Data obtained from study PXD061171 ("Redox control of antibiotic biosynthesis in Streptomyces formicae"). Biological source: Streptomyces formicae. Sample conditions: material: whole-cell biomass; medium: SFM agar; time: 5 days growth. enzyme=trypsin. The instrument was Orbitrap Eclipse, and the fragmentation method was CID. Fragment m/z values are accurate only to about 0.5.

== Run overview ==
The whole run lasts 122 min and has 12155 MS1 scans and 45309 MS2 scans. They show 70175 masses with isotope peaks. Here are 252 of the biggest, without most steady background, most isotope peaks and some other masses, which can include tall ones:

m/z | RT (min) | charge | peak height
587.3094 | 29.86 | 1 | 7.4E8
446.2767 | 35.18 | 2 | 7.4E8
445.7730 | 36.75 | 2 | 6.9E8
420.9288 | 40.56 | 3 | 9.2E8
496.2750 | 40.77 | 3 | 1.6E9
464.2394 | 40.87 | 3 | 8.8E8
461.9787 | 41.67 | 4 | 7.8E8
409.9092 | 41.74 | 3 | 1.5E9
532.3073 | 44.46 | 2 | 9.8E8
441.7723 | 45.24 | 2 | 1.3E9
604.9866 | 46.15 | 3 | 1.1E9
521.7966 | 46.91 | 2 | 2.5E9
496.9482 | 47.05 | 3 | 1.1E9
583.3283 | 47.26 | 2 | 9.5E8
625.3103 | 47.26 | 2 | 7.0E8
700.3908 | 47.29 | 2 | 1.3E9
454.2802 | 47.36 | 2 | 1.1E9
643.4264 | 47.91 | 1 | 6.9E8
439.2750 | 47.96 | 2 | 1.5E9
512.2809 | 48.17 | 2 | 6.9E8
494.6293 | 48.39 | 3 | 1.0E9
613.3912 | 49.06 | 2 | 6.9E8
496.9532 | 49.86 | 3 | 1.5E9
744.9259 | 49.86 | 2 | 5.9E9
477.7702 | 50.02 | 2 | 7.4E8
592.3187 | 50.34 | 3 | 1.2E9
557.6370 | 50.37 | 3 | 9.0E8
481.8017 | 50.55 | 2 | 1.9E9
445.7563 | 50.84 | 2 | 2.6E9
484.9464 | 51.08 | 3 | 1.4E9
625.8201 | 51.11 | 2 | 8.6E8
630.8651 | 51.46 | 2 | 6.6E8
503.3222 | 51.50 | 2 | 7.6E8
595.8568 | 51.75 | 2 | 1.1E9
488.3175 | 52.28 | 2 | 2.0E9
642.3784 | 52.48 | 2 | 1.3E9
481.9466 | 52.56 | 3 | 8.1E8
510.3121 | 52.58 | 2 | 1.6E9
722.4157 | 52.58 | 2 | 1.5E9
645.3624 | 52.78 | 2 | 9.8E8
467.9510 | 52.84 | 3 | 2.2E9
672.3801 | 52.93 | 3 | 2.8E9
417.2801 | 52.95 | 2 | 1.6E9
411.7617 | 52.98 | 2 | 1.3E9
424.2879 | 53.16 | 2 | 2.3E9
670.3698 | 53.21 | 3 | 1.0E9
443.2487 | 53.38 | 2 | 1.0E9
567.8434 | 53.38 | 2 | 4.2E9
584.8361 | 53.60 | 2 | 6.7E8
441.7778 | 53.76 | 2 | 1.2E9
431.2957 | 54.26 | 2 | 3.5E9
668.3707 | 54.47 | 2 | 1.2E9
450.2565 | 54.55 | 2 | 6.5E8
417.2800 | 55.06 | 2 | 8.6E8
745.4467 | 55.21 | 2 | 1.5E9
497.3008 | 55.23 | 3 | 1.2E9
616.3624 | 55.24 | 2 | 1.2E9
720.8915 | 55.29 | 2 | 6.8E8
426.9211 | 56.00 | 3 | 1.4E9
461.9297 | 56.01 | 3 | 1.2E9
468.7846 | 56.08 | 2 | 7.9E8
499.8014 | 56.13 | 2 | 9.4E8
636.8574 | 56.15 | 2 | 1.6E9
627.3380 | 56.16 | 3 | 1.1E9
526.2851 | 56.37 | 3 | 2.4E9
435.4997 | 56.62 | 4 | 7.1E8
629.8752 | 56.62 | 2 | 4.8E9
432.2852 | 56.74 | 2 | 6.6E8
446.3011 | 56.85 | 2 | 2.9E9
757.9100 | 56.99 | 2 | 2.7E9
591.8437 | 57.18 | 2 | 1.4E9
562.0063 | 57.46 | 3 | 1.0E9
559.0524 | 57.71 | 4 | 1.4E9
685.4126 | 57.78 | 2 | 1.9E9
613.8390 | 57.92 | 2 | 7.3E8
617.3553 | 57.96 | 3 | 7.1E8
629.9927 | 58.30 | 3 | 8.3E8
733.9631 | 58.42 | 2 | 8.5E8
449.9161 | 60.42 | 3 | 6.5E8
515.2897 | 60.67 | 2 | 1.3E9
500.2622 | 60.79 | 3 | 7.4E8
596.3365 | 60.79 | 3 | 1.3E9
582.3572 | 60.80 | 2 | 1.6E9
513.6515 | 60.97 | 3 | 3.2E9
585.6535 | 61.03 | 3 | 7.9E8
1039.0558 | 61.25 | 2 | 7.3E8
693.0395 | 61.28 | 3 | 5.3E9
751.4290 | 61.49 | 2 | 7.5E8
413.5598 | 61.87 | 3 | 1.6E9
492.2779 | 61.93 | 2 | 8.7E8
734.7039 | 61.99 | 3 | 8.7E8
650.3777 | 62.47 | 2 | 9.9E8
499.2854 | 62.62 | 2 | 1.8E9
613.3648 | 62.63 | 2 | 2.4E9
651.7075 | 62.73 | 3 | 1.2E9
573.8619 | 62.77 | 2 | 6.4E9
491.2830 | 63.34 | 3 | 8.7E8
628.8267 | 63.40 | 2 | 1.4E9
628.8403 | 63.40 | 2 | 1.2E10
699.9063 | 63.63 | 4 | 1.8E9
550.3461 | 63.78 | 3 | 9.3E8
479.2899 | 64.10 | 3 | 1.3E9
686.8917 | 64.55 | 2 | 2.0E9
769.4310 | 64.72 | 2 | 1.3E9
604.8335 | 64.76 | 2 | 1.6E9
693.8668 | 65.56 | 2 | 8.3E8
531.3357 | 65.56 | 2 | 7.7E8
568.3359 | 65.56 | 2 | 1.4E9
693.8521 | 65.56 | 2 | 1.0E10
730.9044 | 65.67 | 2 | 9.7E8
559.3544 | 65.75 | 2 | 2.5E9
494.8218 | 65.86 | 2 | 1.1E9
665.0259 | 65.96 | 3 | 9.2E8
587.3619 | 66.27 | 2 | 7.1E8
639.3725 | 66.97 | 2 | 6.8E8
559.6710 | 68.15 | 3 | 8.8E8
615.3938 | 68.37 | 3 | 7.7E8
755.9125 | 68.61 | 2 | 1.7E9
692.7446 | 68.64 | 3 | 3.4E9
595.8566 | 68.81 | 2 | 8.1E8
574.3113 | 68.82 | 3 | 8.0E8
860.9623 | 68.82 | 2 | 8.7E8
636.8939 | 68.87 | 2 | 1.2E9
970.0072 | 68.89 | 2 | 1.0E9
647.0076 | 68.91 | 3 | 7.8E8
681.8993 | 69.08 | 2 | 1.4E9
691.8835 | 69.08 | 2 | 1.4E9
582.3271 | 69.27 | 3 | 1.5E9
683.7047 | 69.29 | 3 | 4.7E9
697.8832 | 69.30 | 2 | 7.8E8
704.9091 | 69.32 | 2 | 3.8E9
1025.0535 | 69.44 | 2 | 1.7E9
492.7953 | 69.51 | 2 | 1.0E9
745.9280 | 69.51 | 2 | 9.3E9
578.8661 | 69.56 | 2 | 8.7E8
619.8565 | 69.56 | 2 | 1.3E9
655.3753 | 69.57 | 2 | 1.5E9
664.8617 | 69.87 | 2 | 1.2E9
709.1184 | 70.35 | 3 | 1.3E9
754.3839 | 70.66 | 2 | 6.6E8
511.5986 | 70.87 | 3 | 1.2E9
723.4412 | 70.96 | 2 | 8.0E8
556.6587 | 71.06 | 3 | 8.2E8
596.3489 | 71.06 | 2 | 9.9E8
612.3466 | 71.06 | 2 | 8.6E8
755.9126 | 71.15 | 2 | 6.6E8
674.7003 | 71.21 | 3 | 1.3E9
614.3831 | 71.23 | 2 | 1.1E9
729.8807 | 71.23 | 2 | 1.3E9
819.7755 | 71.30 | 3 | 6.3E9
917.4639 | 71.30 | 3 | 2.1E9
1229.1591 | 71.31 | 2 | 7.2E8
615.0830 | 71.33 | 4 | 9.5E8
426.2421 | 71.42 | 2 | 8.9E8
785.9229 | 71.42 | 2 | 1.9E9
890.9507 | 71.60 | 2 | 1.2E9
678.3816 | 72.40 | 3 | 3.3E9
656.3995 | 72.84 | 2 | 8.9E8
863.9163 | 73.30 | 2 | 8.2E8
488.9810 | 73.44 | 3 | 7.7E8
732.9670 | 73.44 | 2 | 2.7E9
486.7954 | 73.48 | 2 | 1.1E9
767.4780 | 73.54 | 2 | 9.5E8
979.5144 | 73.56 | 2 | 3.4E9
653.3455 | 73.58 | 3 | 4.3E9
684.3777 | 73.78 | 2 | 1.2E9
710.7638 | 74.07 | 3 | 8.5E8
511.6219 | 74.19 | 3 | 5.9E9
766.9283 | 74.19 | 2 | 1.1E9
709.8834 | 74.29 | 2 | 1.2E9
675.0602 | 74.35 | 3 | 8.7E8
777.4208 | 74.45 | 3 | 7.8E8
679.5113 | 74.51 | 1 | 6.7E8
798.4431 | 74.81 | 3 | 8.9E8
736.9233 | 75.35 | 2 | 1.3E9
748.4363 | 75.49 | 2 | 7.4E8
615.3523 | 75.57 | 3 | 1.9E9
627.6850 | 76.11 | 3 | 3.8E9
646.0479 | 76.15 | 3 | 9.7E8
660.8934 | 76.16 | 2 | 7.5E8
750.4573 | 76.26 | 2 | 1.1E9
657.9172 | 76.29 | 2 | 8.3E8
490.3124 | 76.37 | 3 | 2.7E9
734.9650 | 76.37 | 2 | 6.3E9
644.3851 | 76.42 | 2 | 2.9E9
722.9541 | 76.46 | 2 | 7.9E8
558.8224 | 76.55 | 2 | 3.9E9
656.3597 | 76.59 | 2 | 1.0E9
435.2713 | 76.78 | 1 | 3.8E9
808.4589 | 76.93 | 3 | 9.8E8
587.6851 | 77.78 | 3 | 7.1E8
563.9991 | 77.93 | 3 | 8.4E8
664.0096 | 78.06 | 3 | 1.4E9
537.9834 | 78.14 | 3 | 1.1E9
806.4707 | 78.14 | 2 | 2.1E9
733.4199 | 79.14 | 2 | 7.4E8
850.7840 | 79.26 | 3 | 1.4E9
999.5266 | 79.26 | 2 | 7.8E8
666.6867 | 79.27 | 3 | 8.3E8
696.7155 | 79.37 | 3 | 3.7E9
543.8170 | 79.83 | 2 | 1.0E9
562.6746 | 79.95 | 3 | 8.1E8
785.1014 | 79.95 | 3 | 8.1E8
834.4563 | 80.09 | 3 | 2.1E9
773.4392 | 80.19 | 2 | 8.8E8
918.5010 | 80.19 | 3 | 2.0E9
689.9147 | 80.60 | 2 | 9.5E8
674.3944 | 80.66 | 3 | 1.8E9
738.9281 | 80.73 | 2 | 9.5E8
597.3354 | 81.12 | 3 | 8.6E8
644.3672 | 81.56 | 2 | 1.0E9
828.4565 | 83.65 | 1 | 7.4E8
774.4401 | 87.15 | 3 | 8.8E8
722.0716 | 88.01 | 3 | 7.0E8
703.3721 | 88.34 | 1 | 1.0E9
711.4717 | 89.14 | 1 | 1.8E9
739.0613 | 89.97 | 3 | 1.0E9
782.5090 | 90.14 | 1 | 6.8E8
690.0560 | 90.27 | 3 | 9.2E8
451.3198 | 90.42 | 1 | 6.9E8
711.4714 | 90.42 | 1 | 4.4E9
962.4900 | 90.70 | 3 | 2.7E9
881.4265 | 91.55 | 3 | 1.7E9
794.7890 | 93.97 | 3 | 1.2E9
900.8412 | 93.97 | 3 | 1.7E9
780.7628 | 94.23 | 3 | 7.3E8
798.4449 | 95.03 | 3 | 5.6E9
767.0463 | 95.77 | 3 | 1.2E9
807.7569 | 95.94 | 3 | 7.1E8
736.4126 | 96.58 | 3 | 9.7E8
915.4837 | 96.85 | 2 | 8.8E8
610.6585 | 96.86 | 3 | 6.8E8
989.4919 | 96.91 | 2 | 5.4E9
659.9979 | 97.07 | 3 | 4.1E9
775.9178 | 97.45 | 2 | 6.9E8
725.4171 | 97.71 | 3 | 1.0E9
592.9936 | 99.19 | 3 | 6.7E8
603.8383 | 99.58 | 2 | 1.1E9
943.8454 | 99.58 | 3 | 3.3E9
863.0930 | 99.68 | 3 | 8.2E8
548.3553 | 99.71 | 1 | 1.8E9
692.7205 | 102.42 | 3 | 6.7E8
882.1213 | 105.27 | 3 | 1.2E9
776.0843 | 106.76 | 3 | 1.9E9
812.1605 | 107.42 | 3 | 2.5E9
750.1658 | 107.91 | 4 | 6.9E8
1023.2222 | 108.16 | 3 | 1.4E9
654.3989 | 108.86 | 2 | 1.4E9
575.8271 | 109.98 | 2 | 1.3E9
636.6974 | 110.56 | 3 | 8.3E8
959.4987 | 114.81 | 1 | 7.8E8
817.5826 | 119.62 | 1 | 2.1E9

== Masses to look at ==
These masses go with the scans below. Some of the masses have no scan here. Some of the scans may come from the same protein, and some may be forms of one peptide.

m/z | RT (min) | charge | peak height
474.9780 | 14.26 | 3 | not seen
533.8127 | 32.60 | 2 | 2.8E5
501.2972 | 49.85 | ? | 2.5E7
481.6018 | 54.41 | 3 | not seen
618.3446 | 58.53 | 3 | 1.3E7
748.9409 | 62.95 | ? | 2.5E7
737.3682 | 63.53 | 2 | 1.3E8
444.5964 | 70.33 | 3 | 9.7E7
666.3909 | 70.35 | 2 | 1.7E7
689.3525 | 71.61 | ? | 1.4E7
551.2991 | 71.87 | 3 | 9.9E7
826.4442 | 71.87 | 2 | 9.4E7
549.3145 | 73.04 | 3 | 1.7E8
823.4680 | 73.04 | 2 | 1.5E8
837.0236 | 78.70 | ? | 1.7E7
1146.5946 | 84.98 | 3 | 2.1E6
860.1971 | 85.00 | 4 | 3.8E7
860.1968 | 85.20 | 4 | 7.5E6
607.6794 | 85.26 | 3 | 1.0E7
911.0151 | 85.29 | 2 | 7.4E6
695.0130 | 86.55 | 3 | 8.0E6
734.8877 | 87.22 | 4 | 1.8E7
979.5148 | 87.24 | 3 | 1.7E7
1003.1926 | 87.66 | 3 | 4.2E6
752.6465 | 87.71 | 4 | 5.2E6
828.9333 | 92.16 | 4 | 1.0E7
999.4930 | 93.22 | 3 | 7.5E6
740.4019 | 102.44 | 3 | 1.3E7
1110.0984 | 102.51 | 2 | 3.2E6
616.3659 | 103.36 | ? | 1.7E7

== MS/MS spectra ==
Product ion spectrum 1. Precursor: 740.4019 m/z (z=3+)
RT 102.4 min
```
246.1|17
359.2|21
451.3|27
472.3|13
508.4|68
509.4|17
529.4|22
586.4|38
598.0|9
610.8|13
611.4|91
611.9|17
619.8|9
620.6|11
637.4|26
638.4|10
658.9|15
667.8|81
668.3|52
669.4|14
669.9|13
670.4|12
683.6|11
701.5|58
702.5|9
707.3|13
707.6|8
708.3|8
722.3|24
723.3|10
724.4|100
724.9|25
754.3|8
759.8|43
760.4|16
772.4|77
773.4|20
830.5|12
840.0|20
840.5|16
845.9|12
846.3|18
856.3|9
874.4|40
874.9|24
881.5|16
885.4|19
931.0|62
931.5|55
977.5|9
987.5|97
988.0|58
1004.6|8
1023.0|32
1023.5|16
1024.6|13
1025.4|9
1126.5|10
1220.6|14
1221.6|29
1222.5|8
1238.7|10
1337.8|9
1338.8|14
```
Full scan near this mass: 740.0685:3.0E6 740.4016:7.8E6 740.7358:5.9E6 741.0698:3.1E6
Top hit: [TMTpro]-PEELGFDELLADGGLIAR (99%)
Protein: Uncharacterized protein (KY5_4970, A0A291QEJ6)
Fragment assignments:
mz,ion
246.1,y2
359.2,y3
472.3,y4
529.4,y5
586.4,y6
611.4,b8++
658.9,b9-H2O++
667.8,b9++
701.5,y7
702.5,y7 iso1
754.3,y8-H2O
759.8,b11++
772.4,y8
830.5,b5
845.9,b13++
874.4,b14++
885.4,y9
931.0,b15++
977.5,b6
987.5,b16++
1023.0,b17++
1221.6,b8
1222.5,b8 iso1

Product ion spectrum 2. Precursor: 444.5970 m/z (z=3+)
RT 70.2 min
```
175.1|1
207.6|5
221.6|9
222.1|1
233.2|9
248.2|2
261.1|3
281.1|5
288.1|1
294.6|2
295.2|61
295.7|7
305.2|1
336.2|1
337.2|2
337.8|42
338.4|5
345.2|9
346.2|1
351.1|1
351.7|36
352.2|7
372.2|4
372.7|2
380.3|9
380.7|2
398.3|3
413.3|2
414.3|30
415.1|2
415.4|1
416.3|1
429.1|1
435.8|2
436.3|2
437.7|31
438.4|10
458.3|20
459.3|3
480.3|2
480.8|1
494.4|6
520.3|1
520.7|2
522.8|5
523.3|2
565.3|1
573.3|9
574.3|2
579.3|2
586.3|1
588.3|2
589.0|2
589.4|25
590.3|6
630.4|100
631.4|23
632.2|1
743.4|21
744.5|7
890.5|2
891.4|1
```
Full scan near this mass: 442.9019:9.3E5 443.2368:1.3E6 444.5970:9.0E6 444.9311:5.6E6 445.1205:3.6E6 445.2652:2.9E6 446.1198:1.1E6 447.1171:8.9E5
Top hit: [TMTpro]-HFIGDLGLR (99%)
Protein: Uncharacterized protein (KY5_4970, A0A291QEJ6)
Fragment assignments:
mz,ion
221.6,b1++
295.2,b2++
345.2,y3
351.7,b3++
372.2,y7++
380.3,b4++
414.3,a1
437.7,b5++
458.3,y4
459.3,y4 iso1
494.4,b6++
522.8,b7++
573.3,y5
574.3,y5 iso1
589.4,b2
590.3,b2 iso1
630.4,y6
631.4,y6 iso1
743.4,y7
744.5,y7 iso1
890.5,y8
891.4,y8 iso1

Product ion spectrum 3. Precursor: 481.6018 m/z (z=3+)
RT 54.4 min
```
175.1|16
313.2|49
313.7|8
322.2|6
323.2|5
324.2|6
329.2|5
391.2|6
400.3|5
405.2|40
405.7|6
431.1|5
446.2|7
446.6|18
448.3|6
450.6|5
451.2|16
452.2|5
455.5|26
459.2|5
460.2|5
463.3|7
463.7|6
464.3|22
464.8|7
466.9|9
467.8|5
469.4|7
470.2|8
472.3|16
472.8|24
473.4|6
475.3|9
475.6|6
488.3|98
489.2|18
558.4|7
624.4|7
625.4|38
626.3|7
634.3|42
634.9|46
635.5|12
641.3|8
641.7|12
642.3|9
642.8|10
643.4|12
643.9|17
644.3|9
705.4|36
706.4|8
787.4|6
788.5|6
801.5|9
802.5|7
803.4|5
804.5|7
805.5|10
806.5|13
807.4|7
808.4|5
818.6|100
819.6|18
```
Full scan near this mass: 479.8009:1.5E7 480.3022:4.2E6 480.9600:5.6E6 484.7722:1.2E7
Top hit: [TMTpro]-LTDAIHPTDR (99%)
Protein: Acetyltransferase (KY5_5381, A0A291QFA8)
Fragment assignments:
mz,ion
175.1,y1
313.2,y5++
391.2,y3
405.2,y7++
470.2,y4-H2O
488.3,y4
489.2,y4 iso1
625.4,y5
626.3,y5 iso1
634.3,b3
634.9,b9++
705.4,b4
706.4,b4 iso1
818.6,b5
819.6,b5 iso1

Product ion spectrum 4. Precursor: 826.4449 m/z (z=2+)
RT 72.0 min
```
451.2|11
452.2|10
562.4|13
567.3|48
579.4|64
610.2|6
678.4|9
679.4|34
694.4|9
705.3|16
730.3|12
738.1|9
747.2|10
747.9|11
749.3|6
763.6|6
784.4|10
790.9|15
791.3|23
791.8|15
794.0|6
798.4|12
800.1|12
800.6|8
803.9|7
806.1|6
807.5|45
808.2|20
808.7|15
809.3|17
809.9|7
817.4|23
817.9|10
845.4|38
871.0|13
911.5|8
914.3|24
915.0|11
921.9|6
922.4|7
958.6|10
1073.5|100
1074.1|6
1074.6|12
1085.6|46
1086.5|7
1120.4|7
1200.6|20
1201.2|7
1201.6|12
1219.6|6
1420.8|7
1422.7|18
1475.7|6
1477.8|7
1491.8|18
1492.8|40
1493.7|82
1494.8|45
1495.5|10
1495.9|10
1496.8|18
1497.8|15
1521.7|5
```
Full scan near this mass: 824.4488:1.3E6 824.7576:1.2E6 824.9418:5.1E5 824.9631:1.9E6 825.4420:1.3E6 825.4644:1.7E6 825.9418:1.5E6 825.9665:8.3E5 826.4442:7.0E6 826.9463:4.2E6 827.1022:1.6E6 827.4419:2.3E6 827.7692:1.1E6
Top hit: [TMTpro]-FDYDLDQK[TMTpro] (99%)
Protein: VCBS repeat-containing protein (KY5_8032c, A0A291QMH7)
Fragment assignments:
mz,ion
451.2,y1
562.4,y2-NH3
567.3,b2
579.4,y2
694.4,y3
730.3,b3
807.5,y4
845.4,b4
922.4,y5
958.6,b5
1073.5,b6
1085.6,y6
1086.5,y6 iso1
1200.6,y7

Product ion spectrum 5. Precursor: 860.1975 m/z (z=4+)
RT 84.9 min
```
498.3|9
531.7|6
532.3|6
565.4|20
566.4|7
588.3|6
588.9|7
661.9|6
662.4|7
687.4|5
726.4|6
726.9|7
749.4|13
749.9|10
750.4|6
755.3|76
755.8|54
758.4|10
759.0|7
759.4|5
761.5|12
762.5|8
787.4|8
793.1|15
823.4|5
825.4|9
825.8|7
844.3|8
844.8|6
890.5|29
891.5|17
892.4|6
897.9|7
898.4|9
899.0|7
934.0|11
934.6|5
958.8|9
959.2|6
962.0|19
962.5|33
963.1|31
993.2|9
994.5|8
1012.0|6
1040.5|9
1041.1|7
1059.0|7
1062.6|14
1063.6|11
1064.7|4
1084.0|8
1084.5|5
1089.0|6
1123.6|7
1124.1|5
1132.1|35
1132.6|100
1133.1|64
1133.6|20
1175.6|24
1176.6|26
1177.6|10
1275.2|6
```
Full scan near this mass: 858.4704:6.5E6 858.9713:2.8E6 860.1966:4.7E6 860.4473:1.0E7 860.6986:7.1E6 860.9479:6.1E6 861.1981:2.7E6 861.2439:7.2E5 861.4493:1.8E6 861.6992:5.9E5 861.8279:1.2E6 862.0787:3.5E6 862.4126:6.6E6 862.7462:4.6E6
Top hit: AHGVTVPVWDLPSGVGADDIEK[TMTpro]PAAEFAER (99%)
Protein: DUF5926 domain-containing protein (KY5_3971, A0A291QBA8)
Fragment assignments:
mz,ion
565.4,b6
566.4,b6 iso1
588.3,b11++
661.9,y9++
662.4,b7
726.4,y10++
749.4,b15-H2O++ or y19-H2O+++
755.3,y19+++
758.4,b15++
761.5,b8
793.1,y20+++
890.5,y8
891.5,y8 iso1
958.8,y24+++
962.0,y15++
1040.5,y17++
1062.6,b10
1063.6,b10 iso1
1084.0,y18++
1132.6,y19++
1175.6,b11

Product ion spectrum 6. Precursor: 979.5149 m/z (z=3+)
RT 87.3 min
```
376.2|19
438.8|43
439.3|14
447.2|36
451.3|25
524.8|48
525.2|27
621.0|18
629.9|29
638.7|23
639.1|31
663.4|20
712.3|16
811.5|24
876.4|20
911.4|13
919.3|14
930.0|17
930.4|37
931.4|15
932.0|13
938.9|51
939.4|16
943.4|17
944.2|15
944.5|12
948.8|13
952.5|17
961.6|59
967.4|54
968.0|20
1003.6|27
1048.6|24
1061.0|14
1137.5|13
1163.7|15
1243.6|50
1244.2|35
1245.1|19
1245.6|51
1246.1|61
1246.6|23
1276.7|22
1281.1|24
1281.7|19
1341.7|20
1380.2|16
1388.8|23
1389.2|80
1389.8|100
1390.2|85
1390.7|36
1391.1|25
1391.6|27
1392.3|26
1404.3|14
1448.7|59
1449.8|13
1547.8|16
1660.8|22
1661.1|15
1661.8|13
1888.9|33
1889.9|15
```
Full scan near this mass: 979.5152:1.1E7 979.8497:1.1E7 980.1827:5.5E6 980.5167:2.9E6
Top hit: [TMTpro]-AAPC[Carbamidomethyl]LADATTLVGDLDGDGRPDK[TMTpro] (99%)
Protein: VCBS repeat-containing protein (KY5_8032c, A0A291QMH7)
Fragment assignments:
mz,ion
376.2,b1
438.8,y5++
447.2,b2
451.3,y1
524.8,y7++
638.7,y9++ or b10++
663.4,y3
876.4,y5
932.0,y15++
967.4,y16++
1003.6,b7
1048.6,y7
1061.0,y18++
1137.5,b20++
1163.7,y8
1243.6,b22++
1246.1,y21++
1276.7,y9
1281.1,y22++
1389.8,b11
1448.7,y11
1449.8,y11 iso1
1547.8,y12
1660.8,y13 or b14
1888.9,b16
1889.9,b16 iso1

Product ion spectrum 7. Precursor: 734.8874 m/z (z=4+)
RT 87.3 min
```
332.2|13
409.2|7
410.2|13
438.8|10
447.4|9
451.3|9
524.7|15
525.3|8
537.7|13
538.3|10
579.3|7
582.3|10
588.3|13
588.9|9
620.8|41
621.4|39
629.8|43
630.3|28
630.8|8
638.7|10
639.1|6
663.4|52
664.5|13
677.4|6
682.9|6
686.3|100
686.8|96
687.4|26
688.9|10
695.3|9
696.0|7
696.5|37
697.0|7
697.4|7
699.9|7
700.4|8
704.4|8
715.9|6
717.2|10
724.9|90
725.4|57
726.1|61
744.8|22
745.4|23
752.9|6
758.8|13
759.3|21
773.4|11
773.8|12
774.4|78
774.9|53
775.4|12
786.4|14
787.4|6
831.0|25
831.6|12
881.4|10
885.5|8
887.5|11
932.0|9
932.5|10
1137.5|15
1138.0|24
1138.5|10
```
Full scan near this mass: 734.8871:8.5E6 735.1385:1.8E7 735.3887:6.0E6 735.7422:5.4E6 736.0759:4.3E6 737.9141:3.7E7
The same neutral mass as scan 6, in a different charge state and at about the same time. Recurring here: that scan's b2, y1, y3 and y5++.
Top hit: [TMTpro]-AAPC[Carbamidomethyl]LADATTLVGDLDGDGRPDK[TMTpro] (99%)
Protein: VCBS repeat-containing protein (KY5_8032c, A0A291QMH7)
Fragment assignments:
mz,ion
332.2,y3++
409.2,b5++
438.8,y5++
447.4,b2
451.3,y1
588.3,y14+++ or b9++
663.4,y3
664.5,y3 iso1
686.3,b4-H2O or b11-H2O++
695.3,b11++
696.5,y10++
704.4,b4
715.9,y11-H2O++
724.9,y11++
744.8,b12++
773.4,b13++
774.4,y12++
881.4,y14++
887.5,b15++
932.5,y15++
1138.0,b20++

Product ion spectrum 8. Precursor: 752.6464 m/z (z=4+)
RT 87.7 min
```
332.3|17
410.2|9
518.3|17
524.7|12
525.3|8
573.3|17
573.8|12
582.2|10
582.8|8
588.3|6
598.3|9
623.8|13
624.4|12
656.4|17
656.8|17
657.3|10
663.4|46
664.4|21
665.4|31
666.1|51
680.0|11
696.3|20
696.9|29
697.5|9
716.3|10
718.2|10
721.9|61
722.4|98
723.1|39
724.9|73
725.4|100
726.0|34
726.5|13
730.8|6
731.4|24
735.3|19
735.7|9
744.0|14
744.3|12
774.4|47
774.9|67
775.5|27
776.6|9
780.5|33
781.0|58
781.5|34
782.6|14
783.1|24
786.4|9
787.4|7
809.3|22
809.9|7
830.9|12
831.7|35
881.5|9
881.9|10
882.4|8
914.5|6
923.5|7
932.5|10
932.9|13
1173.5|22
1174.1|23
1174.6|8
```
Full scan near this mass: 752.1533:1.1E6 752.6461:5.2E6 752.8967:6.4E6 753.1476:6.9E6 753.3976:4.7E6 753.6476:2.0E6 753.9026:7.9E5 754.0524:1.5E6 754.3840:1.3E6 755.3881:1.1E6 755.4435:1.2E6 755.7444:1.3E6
Against scan 6, this peptide measures about 71.03 Da heavier. Shared peaks include that scan's y3, y7++ and y15++. Shifted by that mass, divided by the ion's charge: scan 6's b2 to 518.3 (b3 here), b20++ to 1173.5 (b21++ here).
Top hit: [TMTpro]-AAAPC[Carbamidomethyl]LADATTLVGDLDGDGRPDK[TMTpro] (99%)
Protein: VCBS repeat-containing protein (KY5_8032c, A0A291QMH7)
Fragment assignments:
mz,ion
332.3,y3++
518.3,b3
525.3,y7++
588.3,y14+++
663.4,y3
664.4,y3 iso1
721.9,b12-H2O++
724.9,y11++
730.8,b12++
774.4,y12++
780.5,b13++
809.3,b14++
830.9,y13++ or y21+++
881.9,y14++
932.5,y15++
1173.5,b21++

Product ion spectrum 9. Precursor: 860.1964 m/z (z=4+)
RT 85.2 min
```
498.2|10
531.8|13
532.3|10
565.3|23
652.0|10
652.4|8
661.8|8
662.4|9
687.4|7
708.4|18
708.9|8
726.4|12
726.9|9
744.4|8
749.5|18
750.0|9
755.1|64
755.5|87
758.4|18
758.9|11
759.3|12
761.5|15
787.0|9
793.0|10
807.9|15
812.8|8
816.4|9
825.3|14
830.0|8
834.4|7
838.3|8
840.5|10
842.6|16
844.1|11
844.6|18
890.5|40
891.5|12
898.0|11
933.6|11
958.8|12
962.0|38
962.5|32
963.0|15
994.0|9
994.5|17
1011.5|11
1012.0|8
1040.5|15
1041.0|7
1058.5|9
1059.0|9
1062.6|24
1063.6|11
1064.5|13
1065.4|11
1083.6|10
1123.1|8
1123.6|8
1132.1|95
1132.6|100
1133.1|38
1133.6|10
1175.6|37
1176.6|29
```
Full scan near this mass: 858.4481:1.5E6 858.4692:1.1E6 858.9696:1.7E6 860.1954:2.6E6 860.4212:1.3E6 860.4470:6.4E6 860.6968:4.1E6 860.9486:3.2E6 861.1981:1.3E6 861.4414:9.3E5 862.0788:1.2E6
Same precursor as scan 5 and at about the same time. Recurring here: that scan's b11, b15++, y8, y10++, y15++, y18++, y19++ and y19+++.
Top hit: AHGVTVPVWDLPSGVGADDIEK[TMTpro]PAAEFAER (99%)
Protein: DUF5926 domain-containing protein (KY5_3971, A0A291QBA8)
Fragment assignments:
mz,ion
531.8,b10++
565.3,b6
662.4,b7
708.9,b14++
726.4,y10++
755.5,y19+++
758.4,b15++
761.5,b8
787.0,b16++
890.5,y8
891.5,y8 iso1
898.0,y13++
962.0,y15++
994.0,b20++
1011.5,y16++
1058.5,b21++ or y27+++
1062.6,b10
1063.6,b10 iso1
1083.6,y18++
1132.1,y19++
1175.6,b11
1176.6,b11 iso1

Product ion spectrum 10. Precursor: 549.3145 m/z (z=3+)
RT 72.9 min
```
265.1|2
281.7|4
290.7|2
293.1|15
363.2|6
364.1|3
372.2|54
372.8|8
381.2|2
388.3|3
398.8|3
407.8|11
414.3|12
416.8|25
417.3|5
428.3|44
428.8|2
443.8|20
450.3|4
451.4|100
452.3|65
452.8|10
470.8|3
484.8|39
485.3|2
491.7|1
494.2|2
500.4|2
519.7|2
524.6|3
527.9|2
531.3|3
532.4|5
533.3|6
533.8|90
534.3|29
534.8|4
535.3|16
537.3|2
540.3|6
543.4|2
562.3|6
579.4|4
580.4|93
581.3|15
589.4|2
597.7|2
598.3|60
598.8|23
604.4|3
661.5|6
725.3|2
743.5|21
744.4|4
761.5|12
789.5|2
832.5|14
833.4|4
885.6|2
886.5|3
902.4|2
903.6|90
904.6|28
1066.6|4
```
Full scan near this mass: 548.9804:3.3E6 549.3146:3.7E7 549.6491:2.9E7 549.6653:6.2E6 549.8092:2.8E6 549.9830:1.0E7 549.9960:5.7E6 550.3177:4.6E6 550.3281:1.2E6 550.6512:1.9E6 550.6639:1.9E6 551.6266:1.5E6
Top hit: [TMTpro]-LLDDAAYEK[TMTpro] (99%)
Protein: Glutamate-1-semialdehyde 2,1-aminomutase (hemL, A0A291QDP8)
Fragment assignments:
mz,ion
290.7,y2++
372.2,b4-H2O++ or y3++
407.8,y4++ or b5-H2O++
416.8,b5++
443.8,y5++ or b6-H2O++
451.4,y1
531.3,b2
533.8,b7++
562.3,y2-H2O
580.4,y2
581.3,y2 iso1
598.3,b8++
743.5,y3
744.4,y3 iso1
761.5,b4
832.5,b5
833.4,b5 iso1
903.6,b6
904.6,b6 iso1
1066.6,b7

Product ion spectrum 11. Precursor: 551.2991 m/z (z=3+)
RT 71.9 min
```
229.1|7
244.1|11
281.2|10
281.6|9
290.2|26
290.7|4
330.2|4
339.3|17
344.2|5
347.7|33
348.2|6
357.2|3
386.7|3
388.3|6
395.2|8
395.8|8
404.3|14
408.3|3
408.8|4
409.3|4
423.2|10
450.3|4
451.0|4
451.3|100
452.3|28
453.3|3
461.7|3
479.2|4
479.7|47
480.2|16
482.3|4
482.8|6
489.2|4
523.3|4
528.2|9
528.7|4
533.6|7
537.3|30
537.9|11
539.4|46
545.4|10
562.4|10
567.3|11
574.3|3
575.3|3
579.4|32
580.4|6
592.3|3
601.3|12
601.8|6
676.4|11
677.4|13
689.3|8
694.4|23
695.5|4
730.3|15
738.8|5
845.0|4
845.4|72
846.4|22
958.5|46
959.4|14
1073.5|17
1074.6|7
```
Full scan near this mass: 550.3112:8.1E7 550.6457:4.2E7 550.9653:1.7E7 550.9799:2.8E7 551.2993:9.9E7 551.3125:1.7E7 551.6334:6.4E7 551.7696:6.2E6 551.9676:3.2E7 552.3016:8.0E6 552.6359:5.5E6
The same neutral mass as scan 4, at another charge and at about the same time. Shared peaks include that scan's b2, b3, b4, b5, b6, y1, y2 and y3.
Top hit: [TMTpro]-FDYDLDQK[TMTpro] (99%)
Protein: VCBS repeat-containing protein (KY5_8032c, A0A291QMH7)
Fragment assignments:
mz,ion
290.2,y2++
347.7,y3++
404.3,y4++
423.2,b4++
451.3,y1
461.7,y5++
479.7,b5++
528.2,b6-H2O++
537.3,b6++
539.4,a2
545.4,prec-H2O+++
562.4,y2-NH3
567.3,b2
579.4,y2
580.4,y2 iso1
601.3,b7++ or y7++
676.4,y3-H2O
677.4,y3-NH3
694.4,y3
695.5,y3 iso1
730.3,b3
845.4,b4
846.4,b4 iso1
958.5,b5
959.4,b5 iso1
1073.5,b6
1074.6,b6 iso1

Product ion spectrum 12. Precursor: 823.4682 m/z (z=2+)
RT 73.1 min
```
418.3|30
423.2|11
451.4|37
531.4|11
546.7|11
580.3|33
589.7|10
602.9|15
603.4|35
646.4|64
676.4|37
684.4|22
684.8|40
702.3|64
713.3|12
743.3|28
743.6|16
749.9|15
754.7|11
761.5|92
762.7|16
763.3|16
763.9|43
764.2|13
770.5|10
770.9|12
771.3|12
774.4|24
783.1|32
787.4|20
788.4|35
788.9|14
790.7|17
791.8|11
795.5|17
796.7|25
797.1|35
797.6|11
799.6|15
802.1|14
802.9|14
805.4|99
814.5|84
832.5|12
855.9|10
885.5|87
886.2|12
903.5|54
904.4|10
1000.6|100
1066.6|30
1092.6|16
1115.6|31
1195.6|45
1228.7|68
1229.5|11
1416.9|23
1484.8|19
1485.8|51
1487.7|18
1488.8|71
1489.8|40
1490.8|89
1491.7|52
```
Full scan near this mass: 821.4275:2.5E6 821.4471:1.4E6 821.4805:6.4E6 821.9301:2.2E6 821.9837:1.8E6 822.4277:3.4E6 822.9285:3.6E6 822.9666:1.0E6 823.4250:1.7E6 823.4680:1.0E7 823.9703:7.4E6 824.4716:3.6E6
Same neutral mass as scan 10, in a different charge state and at about the same time. Recurring here: scan 10's b2, b4, b5, b6, b7, y1 and y2.
Top hit: [TMTpro]-LLDDAAYEK[TMTpro] (99%)
Protein: Glutamate-1-semialdehyde 2,1-aminomutase (hemL, A0A291QDP8)
Fragment assignments:
mz,ion
418.3,b1
451.4,y1
531.4,b2
580.3,y2
646.4,b3
761.5,b4
832.5,b5
885.5,y5
903.5,b6
904.4,b6 iso1
1000.6,y6
1066.6,b7
1115.6,y7
1195.6,b8
1228.7,y8
1229.5,y8 iso1

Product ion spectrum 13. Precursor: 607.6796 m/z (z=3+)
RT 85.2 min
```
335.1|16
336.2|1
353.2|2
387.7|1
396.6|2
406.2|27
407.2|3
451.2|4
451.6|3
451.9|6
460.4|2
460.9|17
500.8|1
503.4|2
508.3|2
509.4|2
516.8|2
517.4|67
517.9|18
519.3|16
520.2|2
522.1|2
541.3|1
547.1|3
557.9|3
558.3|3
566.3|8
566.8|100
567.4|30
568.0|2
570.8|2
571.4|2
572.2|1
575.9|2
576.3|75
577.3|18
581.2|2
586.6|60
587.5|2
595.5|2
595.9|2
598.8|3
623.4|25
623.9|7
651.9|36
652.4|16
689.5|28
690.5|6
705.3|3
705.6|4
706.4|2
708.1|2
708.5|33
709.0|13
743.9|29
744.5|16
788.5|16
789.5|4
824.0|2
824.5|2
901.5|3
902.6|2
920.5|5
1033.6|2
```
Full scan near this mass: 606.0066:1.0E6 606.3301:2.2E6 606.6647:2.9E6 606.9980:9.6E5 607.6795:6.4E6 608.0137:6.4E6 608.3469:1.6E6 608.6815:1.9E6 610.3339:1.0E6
Top hit: [TMTpro]-SLAESQLVLGLAC[Carbamidomethyl]R (99%)
Protein: Xaa-Pro aminopeptidase (KY5_7929, A0A291QN39)
Fragment assignments:
mz,ion
335.1,y2
406.2,y3
407.2,y3 iso1
451.2,y8++
460.9,b6++
517.4,b7++
519.3,y4
520.2,y4 iso1
557.9,b8-H2O++
566.8,b8++
576.3,y5
577.3,y5 iso1
623.4,y11++ or b9++
651.9,b10++
689.5,y6
690.5,y6 iso1
708.5,b11++
743.9,b12++
788.5,y7
789.5,y7 iso1
901.5,y8
902.6,y8 iso1
920.5,b6
1033.6,b7

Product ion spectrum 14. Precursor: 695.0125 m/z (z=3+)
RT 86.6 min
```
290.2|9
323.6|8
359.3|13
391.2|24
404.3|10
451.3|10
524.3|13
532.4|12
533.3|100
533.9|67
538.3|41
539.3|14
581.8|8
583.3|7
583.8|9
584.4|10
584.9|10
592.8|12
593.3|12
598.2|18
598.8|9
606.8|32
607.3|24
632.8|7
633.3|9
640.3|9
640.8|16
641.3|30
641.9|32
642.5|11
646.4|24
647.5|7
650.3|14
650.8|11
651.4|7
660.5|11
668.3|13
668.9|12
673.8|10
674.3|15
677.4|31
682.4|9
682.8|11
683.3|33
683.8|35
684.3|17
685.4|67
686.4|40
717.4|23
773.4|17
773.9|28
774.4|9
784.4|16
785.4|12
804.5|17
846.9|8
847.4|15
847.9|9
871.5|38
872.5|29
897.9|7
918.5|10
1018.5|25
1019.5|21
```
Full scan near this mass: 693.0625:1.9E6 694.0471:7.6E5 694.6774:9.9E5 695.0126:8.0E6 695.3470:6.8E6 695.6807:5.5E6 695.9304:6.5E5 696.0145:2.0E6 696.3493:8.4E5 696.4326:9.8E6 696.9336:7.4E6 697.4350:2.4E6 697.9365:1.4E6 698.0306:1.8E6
Top hit: [TMTpro]-VQNASNM[Oxidation]FSVFFTDR (99%)
Protein: Glutamate-1-semialdehyde 2,1-aminomutase (hemL, A0A291QDP8)
Fragment assignments:
mz,ion
290.2,y2
323.6,b3++
391.2,y3
404.3,b1
524.3,b7-H2O++
532.4,b2
533.3,b7++
538.3,y4
539.3,y4 iso1
583.3,y9++
606.8,b8++
640.3,y10++
641.3,b9-H2O++
646.4,b3
647.5,b3 iso1
650.3,b9++
668.3,y5-NH3
683.8,y11++
685.4,y5
717.4,b4
773.4,b11++
784.4,y6
804.5,b5
846.9,b12++
871.5,y7
897.9,b13++
918.5,b6
1018.5,y8

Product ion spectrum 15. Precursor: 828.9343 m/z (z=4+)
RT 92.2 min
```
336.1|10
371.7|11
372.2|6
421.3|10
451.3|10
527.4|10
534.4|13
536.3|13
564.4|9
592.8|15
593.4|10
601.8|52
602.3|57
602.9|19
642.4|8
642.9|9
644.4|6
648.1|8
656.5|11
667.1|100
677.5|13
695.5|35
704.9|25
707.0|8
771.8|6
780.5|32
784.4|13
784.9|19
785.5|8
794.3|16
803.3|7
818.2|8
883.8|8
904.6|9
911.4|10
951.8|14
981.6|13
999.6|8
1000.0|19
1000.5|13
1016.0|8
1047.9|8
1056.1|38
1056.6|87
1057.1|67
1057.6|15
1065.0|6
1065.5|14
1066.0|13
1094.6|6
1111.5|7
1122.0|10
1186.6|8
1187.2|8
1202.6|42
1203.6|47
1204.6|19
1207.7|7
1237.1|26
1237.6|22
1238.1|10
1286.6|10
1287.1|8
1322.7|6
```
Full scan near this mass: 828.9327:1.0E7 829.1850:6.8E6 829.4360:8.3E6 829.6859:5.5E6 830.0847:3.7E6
Top hit: [TMTpro]-SAAHAVTELVQRPFEGLPGEC[Carbamidomethyl]DWVALR (99%)
Protein: DUF5926 domain-containing protein (KY5_3971, A0A291QBA8)
Fragment assignments:
mz,ion
336.1,b4++
371.7,b5++
421.3,b6++
534.4,b3
536.3,b8++
592.8,b9++
601.8,y10++
644.4,y5
667.1,b16+++
677.5,y17+++
784.4,b12++
951.8,y16++
1000.0,b16++
1016.0,y17++
1056.6,b17++
1065.5,y18++
1122.0,y19++
1202.6,y10
1286.6,y22++

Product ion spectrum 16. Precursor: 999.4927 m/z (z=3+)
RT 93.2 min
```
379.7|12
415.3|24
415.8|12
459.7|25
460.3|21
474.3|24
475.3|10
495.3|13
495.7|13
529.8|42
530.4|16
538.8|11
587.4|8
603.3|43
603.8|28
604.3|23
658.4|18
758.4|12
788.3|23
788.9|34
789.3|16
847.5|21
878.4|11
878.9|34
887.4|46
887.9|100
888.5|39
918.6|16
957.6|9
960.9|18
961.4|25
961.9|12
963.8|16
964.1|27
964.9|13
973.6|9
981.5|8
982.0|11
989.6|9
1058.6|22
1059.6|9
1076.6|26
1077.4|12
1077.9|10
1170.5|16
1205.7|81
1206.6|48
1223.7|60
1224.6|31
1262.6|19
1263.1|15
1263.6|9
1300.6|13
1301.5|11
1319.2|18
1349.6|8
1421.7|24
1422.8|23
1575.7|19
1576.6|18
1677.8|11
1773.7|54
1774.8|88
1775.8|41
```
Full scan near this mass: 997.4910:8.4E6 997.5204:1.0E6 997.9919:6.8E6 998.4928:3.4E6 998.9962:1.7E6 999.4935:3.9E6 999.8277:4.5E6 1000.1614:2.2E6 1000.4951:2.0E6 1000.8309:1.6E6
Top hit: [TMTpro]-LGEATAAASFPTPEEC[Carbamidomethyl]TDWAILDAR (99%)
Protein: Uncharacterized protein (KY5_4970, A0A291QEJ6)
Fragment assignments:
mz,ion
459.7,b7++
474.3,y4
538.8,b9++
587.4,y5
658.4,y6
758.4,b5-H2O
788.3,y13++
847.5,b6
878.4,y15-H2O++
887.9,y15++
918.6,b7
961.4,y16++
989.6,b8
1058.6,b9-H2O
1059.6,b9-H2O iso1
1076.6,b9
1077.4,b9 iso1
1170.5,b19++
1205.7,b20++ or b10-H2O
1223.7,b10
1224.6,b10 iso1
1349.6,y11
1421.7,b12
1422.8,b12 iso1
1575.7,y13
1576.6,y13 iso1
1773.7,y15

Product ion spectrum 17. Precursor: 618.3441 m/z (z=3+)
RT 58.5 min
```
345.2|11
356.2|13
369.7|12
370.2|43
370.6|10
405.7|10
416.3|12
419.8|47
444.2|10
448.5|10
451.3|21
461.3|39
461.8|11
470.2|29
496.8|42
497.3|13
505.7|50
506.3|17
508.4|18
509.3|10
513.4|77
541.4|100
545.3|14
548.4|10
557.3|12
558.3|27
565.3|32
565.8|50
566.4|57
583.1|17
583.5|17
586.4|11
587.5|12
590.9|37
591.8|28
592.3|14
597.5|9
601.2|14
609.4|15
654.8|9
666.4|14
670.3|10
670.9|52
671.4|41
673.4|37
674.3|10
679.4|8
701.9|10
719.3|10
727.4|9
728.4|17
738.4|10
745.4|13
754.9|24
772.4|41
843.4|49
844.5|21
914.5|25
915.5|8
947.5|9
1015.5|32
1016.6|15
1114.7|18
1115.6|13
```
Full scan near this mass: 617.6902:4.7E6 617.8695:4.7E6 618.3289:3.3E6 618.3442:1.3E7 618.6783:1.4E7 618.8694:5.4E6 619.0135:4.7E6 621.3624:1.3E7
Top hit: [TMTpro]-AHPEVTAAVQEAVAR (99%)
Protein: Glutamate-1-semialdehyde 2,1-aminomutase (hemL, A0A291QDP8)
Fragment assignments:
mz,ion
345.2,y3
370.2,b4++
416.3,y4
419.8,b5++
496.8,b7-H2O++
505.7,b7++
508.4,y10++
513.4,b2
541.4,b8++
545.3,y5
558.3,y11++
590.9,b9++
654.8,b10++
670.9,y13++
673.4,y6
674.3,y6 iso1
719.3,b11++
754.9,b12++
772.4,y7
843.4,y8
844.5,y8 iso1
914.5,y9
915.5,y9 iso1
1015.5,y10
1016.6,y10 iso1
1114.7,y11
1115.6,y11 iso1

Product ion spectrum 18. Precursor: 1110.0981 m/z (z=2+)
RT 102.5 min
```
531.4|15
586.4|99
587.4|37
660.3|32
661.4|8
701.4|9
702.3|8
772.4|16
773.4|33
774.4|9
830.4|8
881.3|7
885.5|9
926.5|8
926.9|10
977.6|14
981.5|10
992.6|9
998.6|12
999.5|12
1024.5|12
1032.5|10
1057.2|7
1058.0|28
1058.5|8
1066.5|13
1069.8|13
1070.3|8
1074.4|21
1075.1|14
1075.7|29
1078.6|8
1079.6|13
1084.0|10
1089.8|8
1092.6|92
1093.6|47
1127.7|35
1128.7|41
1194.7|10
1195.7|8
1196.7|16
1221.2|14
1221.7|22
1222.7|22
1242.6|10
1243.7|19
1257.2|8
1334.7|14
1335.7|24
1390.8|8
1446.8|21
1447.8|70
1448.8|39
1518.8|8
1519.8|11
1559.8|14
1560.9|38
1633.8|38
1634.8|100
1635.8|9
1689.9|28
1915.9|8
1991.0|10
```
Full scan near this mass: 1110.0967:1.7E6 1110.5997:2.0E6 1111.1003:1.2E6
The same neutral mass as scan 1, at another charge and at about the same time. The peaks in common include that scan's b5, b6, b8, y6, y7, y8 and y9.
Top hit: [TMTpro]-PEELGFDELLADGGLIAR (99%)
Protein: Uncharacterized protein (KY5_4970, A0A291QEJ6)
Fragment assignments:
mz,ion
531.4,b2
586.4,y6
587.4,y6 iso1
660.3,b3
661.4,b3 iso1
701.4,y7
772.4,y8
773.4,b4
774.4,b4 iso1
830.4,b5
885.5,y9
977.6,b6
981.5,y10-NH3
998.6,y10
1092.6,b7
1093.6,b7 iso1
1127.7,y11
1221.7,b8
1242.6,y12
1334.7,b9
1446.8,y14
1447.8,b10
1448.8,b10 iso1
1518.8,b11
1559.8,y15
1633.8,b12

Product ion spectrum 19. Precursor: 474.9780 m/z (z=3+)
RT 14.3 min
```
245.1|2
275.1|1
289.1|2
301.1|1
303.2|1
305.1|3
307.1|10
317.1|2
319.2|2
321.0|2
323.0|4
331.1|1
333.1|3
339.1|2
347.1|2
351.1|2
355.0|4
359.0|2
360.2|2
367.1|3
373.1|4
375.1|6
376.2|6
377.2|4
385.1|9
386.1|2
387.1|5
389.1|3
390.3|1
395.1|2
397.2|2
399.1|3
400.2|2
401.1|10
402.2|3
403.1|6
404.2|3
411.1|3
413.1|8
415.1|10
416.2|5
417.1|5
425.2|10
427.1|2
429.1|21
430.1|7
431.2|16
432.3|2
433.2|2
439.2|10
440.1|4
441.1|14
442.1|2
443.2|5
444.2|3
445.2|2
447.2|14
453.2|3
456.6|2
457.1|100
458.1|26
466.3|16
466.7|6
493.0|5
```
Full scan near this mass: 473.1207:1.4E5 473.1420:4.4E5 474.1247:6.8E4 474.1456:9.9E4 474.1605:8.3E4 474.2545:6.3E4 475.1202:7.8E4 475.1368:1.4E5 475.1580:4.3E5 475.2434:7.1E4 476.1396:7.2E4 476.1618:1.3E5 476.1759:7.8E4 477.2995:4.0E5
Top hit: none found

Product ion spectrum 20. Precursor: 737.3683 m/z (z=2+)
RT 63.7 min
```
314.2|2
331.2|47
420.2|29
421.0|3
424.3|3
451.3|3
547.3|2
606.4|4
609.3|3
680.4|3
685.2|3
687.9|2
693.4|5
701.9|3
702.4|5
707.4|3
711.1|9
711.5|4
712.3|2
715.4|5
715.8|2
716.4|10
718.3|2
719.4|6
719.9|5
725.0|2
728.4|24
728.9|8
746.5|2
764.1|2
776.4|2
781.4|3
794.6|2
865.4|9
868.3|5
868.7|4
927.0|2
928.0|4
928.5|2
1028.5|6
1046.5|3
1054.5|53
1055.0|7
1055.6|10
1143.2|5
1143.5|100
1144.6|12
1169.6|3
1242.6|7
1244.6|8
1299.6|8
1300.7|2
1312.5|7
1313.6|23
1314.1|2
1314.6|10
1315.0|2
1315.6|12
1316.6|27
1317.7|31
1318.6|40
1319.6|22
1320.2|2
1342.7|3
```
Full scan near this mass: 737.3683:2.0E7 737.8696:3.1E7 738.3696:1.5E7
Top hit: [TMTpro]-DWSTAYDVGR (99%)
Protein: Thiamine-monophosphate kinase (thiL, A0A291QGC6)
Fragment assignments:
mz,ion
314.2,y3-NH3
331.2,y3
420.2,b1
606.4,b2
609.3,y5
680.4,y6
693.4,b3
728.4,prec-H2O++
776.4,b4-H2O
781.4,y7
865.4,b5
868.3,y8
1028.5,b6
1054.5,y9
1143.5,b7
1144.6,b7 iso1
1242.6,b8
1299.6,b9
1300.7,b9 iso1

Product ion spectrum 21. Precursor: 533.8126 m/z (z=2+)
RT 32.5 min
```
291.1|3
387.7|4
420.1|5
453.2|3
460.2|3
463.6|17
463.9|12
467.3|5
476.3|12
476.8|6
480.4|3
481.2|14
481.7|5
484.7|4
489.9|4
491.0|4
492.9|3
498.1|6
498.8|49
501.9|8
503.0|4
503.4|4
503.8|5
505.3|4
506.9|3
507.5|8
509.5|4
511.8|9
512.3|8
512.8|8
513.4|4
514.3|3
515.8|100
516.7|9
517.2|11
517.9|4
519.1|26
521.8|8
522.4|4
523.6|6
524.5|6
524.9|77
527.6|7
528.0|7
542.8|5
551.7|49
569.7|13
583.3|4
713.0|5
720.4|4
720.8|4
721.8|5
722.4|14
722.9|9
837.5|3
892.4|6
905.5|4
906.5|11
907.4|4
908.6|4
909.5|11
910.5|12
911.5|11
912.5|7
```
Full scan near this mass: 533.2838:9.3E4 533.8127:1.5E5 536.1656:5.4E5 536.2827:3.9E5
Top hit: no reliable match

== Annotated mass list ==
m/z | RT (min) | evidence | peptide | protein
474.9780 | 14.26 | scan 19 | no label | -
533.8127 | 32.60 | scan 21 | no label | -
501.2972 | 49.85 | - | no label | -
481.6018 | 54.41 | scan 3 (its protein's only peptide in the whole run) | [TMTpro]-LTDAIHPTDR | Acetyltransferase (A0A291QFA8) (rests on one peptide)
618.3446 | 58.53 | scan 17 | [TMTpro]-AHPEVTAAVQEAVAR | hemL
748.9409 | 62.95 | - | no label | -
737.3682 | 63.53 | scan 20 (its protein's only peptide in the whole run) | [TMTpro]-DWSTAYDVGR | thiL (rests on one peptide)
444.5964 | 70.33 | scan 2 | [TMTpro]-HFIGDLGLR | Uncharacterized protein (A0A291QEJ6)
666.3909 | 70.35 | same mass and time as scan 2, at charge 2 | [TMTpro]-HFIGDLGLR | Uncharacterized protein (A0A291QEJ6)
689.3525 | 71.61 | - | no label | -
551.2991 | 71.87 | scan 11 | [TMTpro]-FDYDLDQK[TMTpro] | VCBS repeat-containing protein (A0A291QMH7)
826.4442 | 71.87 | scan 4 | [TMTpro]-FDYDLDQK[TMTpro] | VCBS repeat-containing protein (A0A291QMH7)
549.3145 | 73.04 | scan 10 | [TMTpro]-LLDDAAYEK[TMTpro] | hemL
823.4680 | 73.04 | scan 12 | [TMTpro]-LLDDAAYEK[TMTpro] | hemL
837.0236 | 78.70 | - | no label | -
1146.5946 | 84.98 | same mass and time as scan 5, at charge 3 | AHGVTVPVWDLPSGVGADDIEK[TMTpro]PAAEFAER | DUF5926 domain-containing protein (A0A291QBA8)
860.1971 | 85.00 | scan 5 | AHGVTVPVWDLPSGVGADDIEK[TMTpro]PAAEFAER | DUF5926 domain-containing protein (A0A291QBA8)
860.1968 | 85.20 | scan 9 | AHGVTVPVWDLPSGVGADDIEK[TMTpro]PAAEFAER | DUF5926 domain-containing protein (A0A291QBA8)
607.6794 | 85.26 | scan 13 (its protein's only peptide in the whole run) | [TMTpro]-SLAESQLVLGLAC[Carbamidomethyl]R | Xaa-Pro aminopeptidase (A0A291QN39) (rests on one peptide)
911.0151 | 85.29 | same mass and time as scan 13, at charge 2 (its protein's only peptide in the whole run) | [TMTpro]-SLAESQLVLGLAC[Carbamidomethyl]R | Xaa-Pro aminopeptidase (A0A291QN39) (rests on one peptide)
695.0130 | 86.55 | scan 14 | [TMTpro]-VQNASNM[Oxidation]FSVFFTDR | hemL
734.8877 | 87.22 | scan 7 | [TMTpro]-AAPC[Carbamidomethyl]LADATTLVGDLDGDGRPDK[TMTpro] | VCBS repeat-containing protein (A0A291QMH7)
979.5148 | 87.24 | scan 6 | [TMTpro]-AAPC[Carbamidomethyl]LADATTLVGDLDGDGRPDK[TMTpro] | VCBS repeat-containing protein (A0A291QMH7)
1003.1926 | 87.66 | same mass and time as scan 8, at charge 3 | [TMTpro]-AAAPC[Carbamidomethyl]LADATTLVGDLDGDGRPDK[TMTpro] | VCBS repeat-containing protein (A0A291QMH7)
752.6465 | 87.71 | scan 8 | [TMTpro]-AAAPC[Carbamidomethyl]LADATTLVGDLDGDGRPDK[TMTpro] | VCBS repeat-containing protein (A0A291QMH7)
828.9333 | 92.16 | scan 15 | [TMTpro]-SAAHAVTELVQRPFEGLPGEC[Carbamidomethyl]DWVALR | DUF5926 domain-containing protein (A0A291QBA8)
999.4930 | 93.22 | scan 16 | [TMTpro]-LGEATAAASFPTPEEC[Carbamidomethyl]TDWAILDAR | Uncharacterized protein (A0A291QEJ6)
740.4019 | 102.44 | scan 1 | [TMTpro]-PEELGFDELLADGGLIAR | Uncharacterized protein (A0A291QEJ6)
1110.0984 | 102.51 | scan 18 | [TMTpro]-PEELGFDELLADGGLIAR | Uncharacterized protein (A0A291QEJ6)
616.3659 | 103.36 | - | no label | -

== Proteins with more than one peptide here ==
- Scans 1, 2, 16 and 18: 3 peptides of Uncharacterized protein (KY5_4970, A0A291QEJ6). These scans cover residues 2-19, 404-428 and 521-529 of its 736 residues.
- Scans 4, 6, 7, 8 and 11: 3 peptides of VCBS repeat-containing protein (KY5_8032c, A0A291QMH7). These scans cover residues 47-70 and 215-222 of its 248 residues.
- Scans 5, 9 and 15: 2 peptides of DUF5926 domain-containing protein (KY5_3971, A0A291QBA8). These scans cover residues 45-71 and 263-292 of its 322 residues.
- Scans 10, 12, 14 and 17: 3 peptides of Glutamate-1-semialdehyde 2,1-aminomutase (hemL, A0A291QDP8). These scans cover residues 32-46, 279-287 and 312-326 of its 397 residues.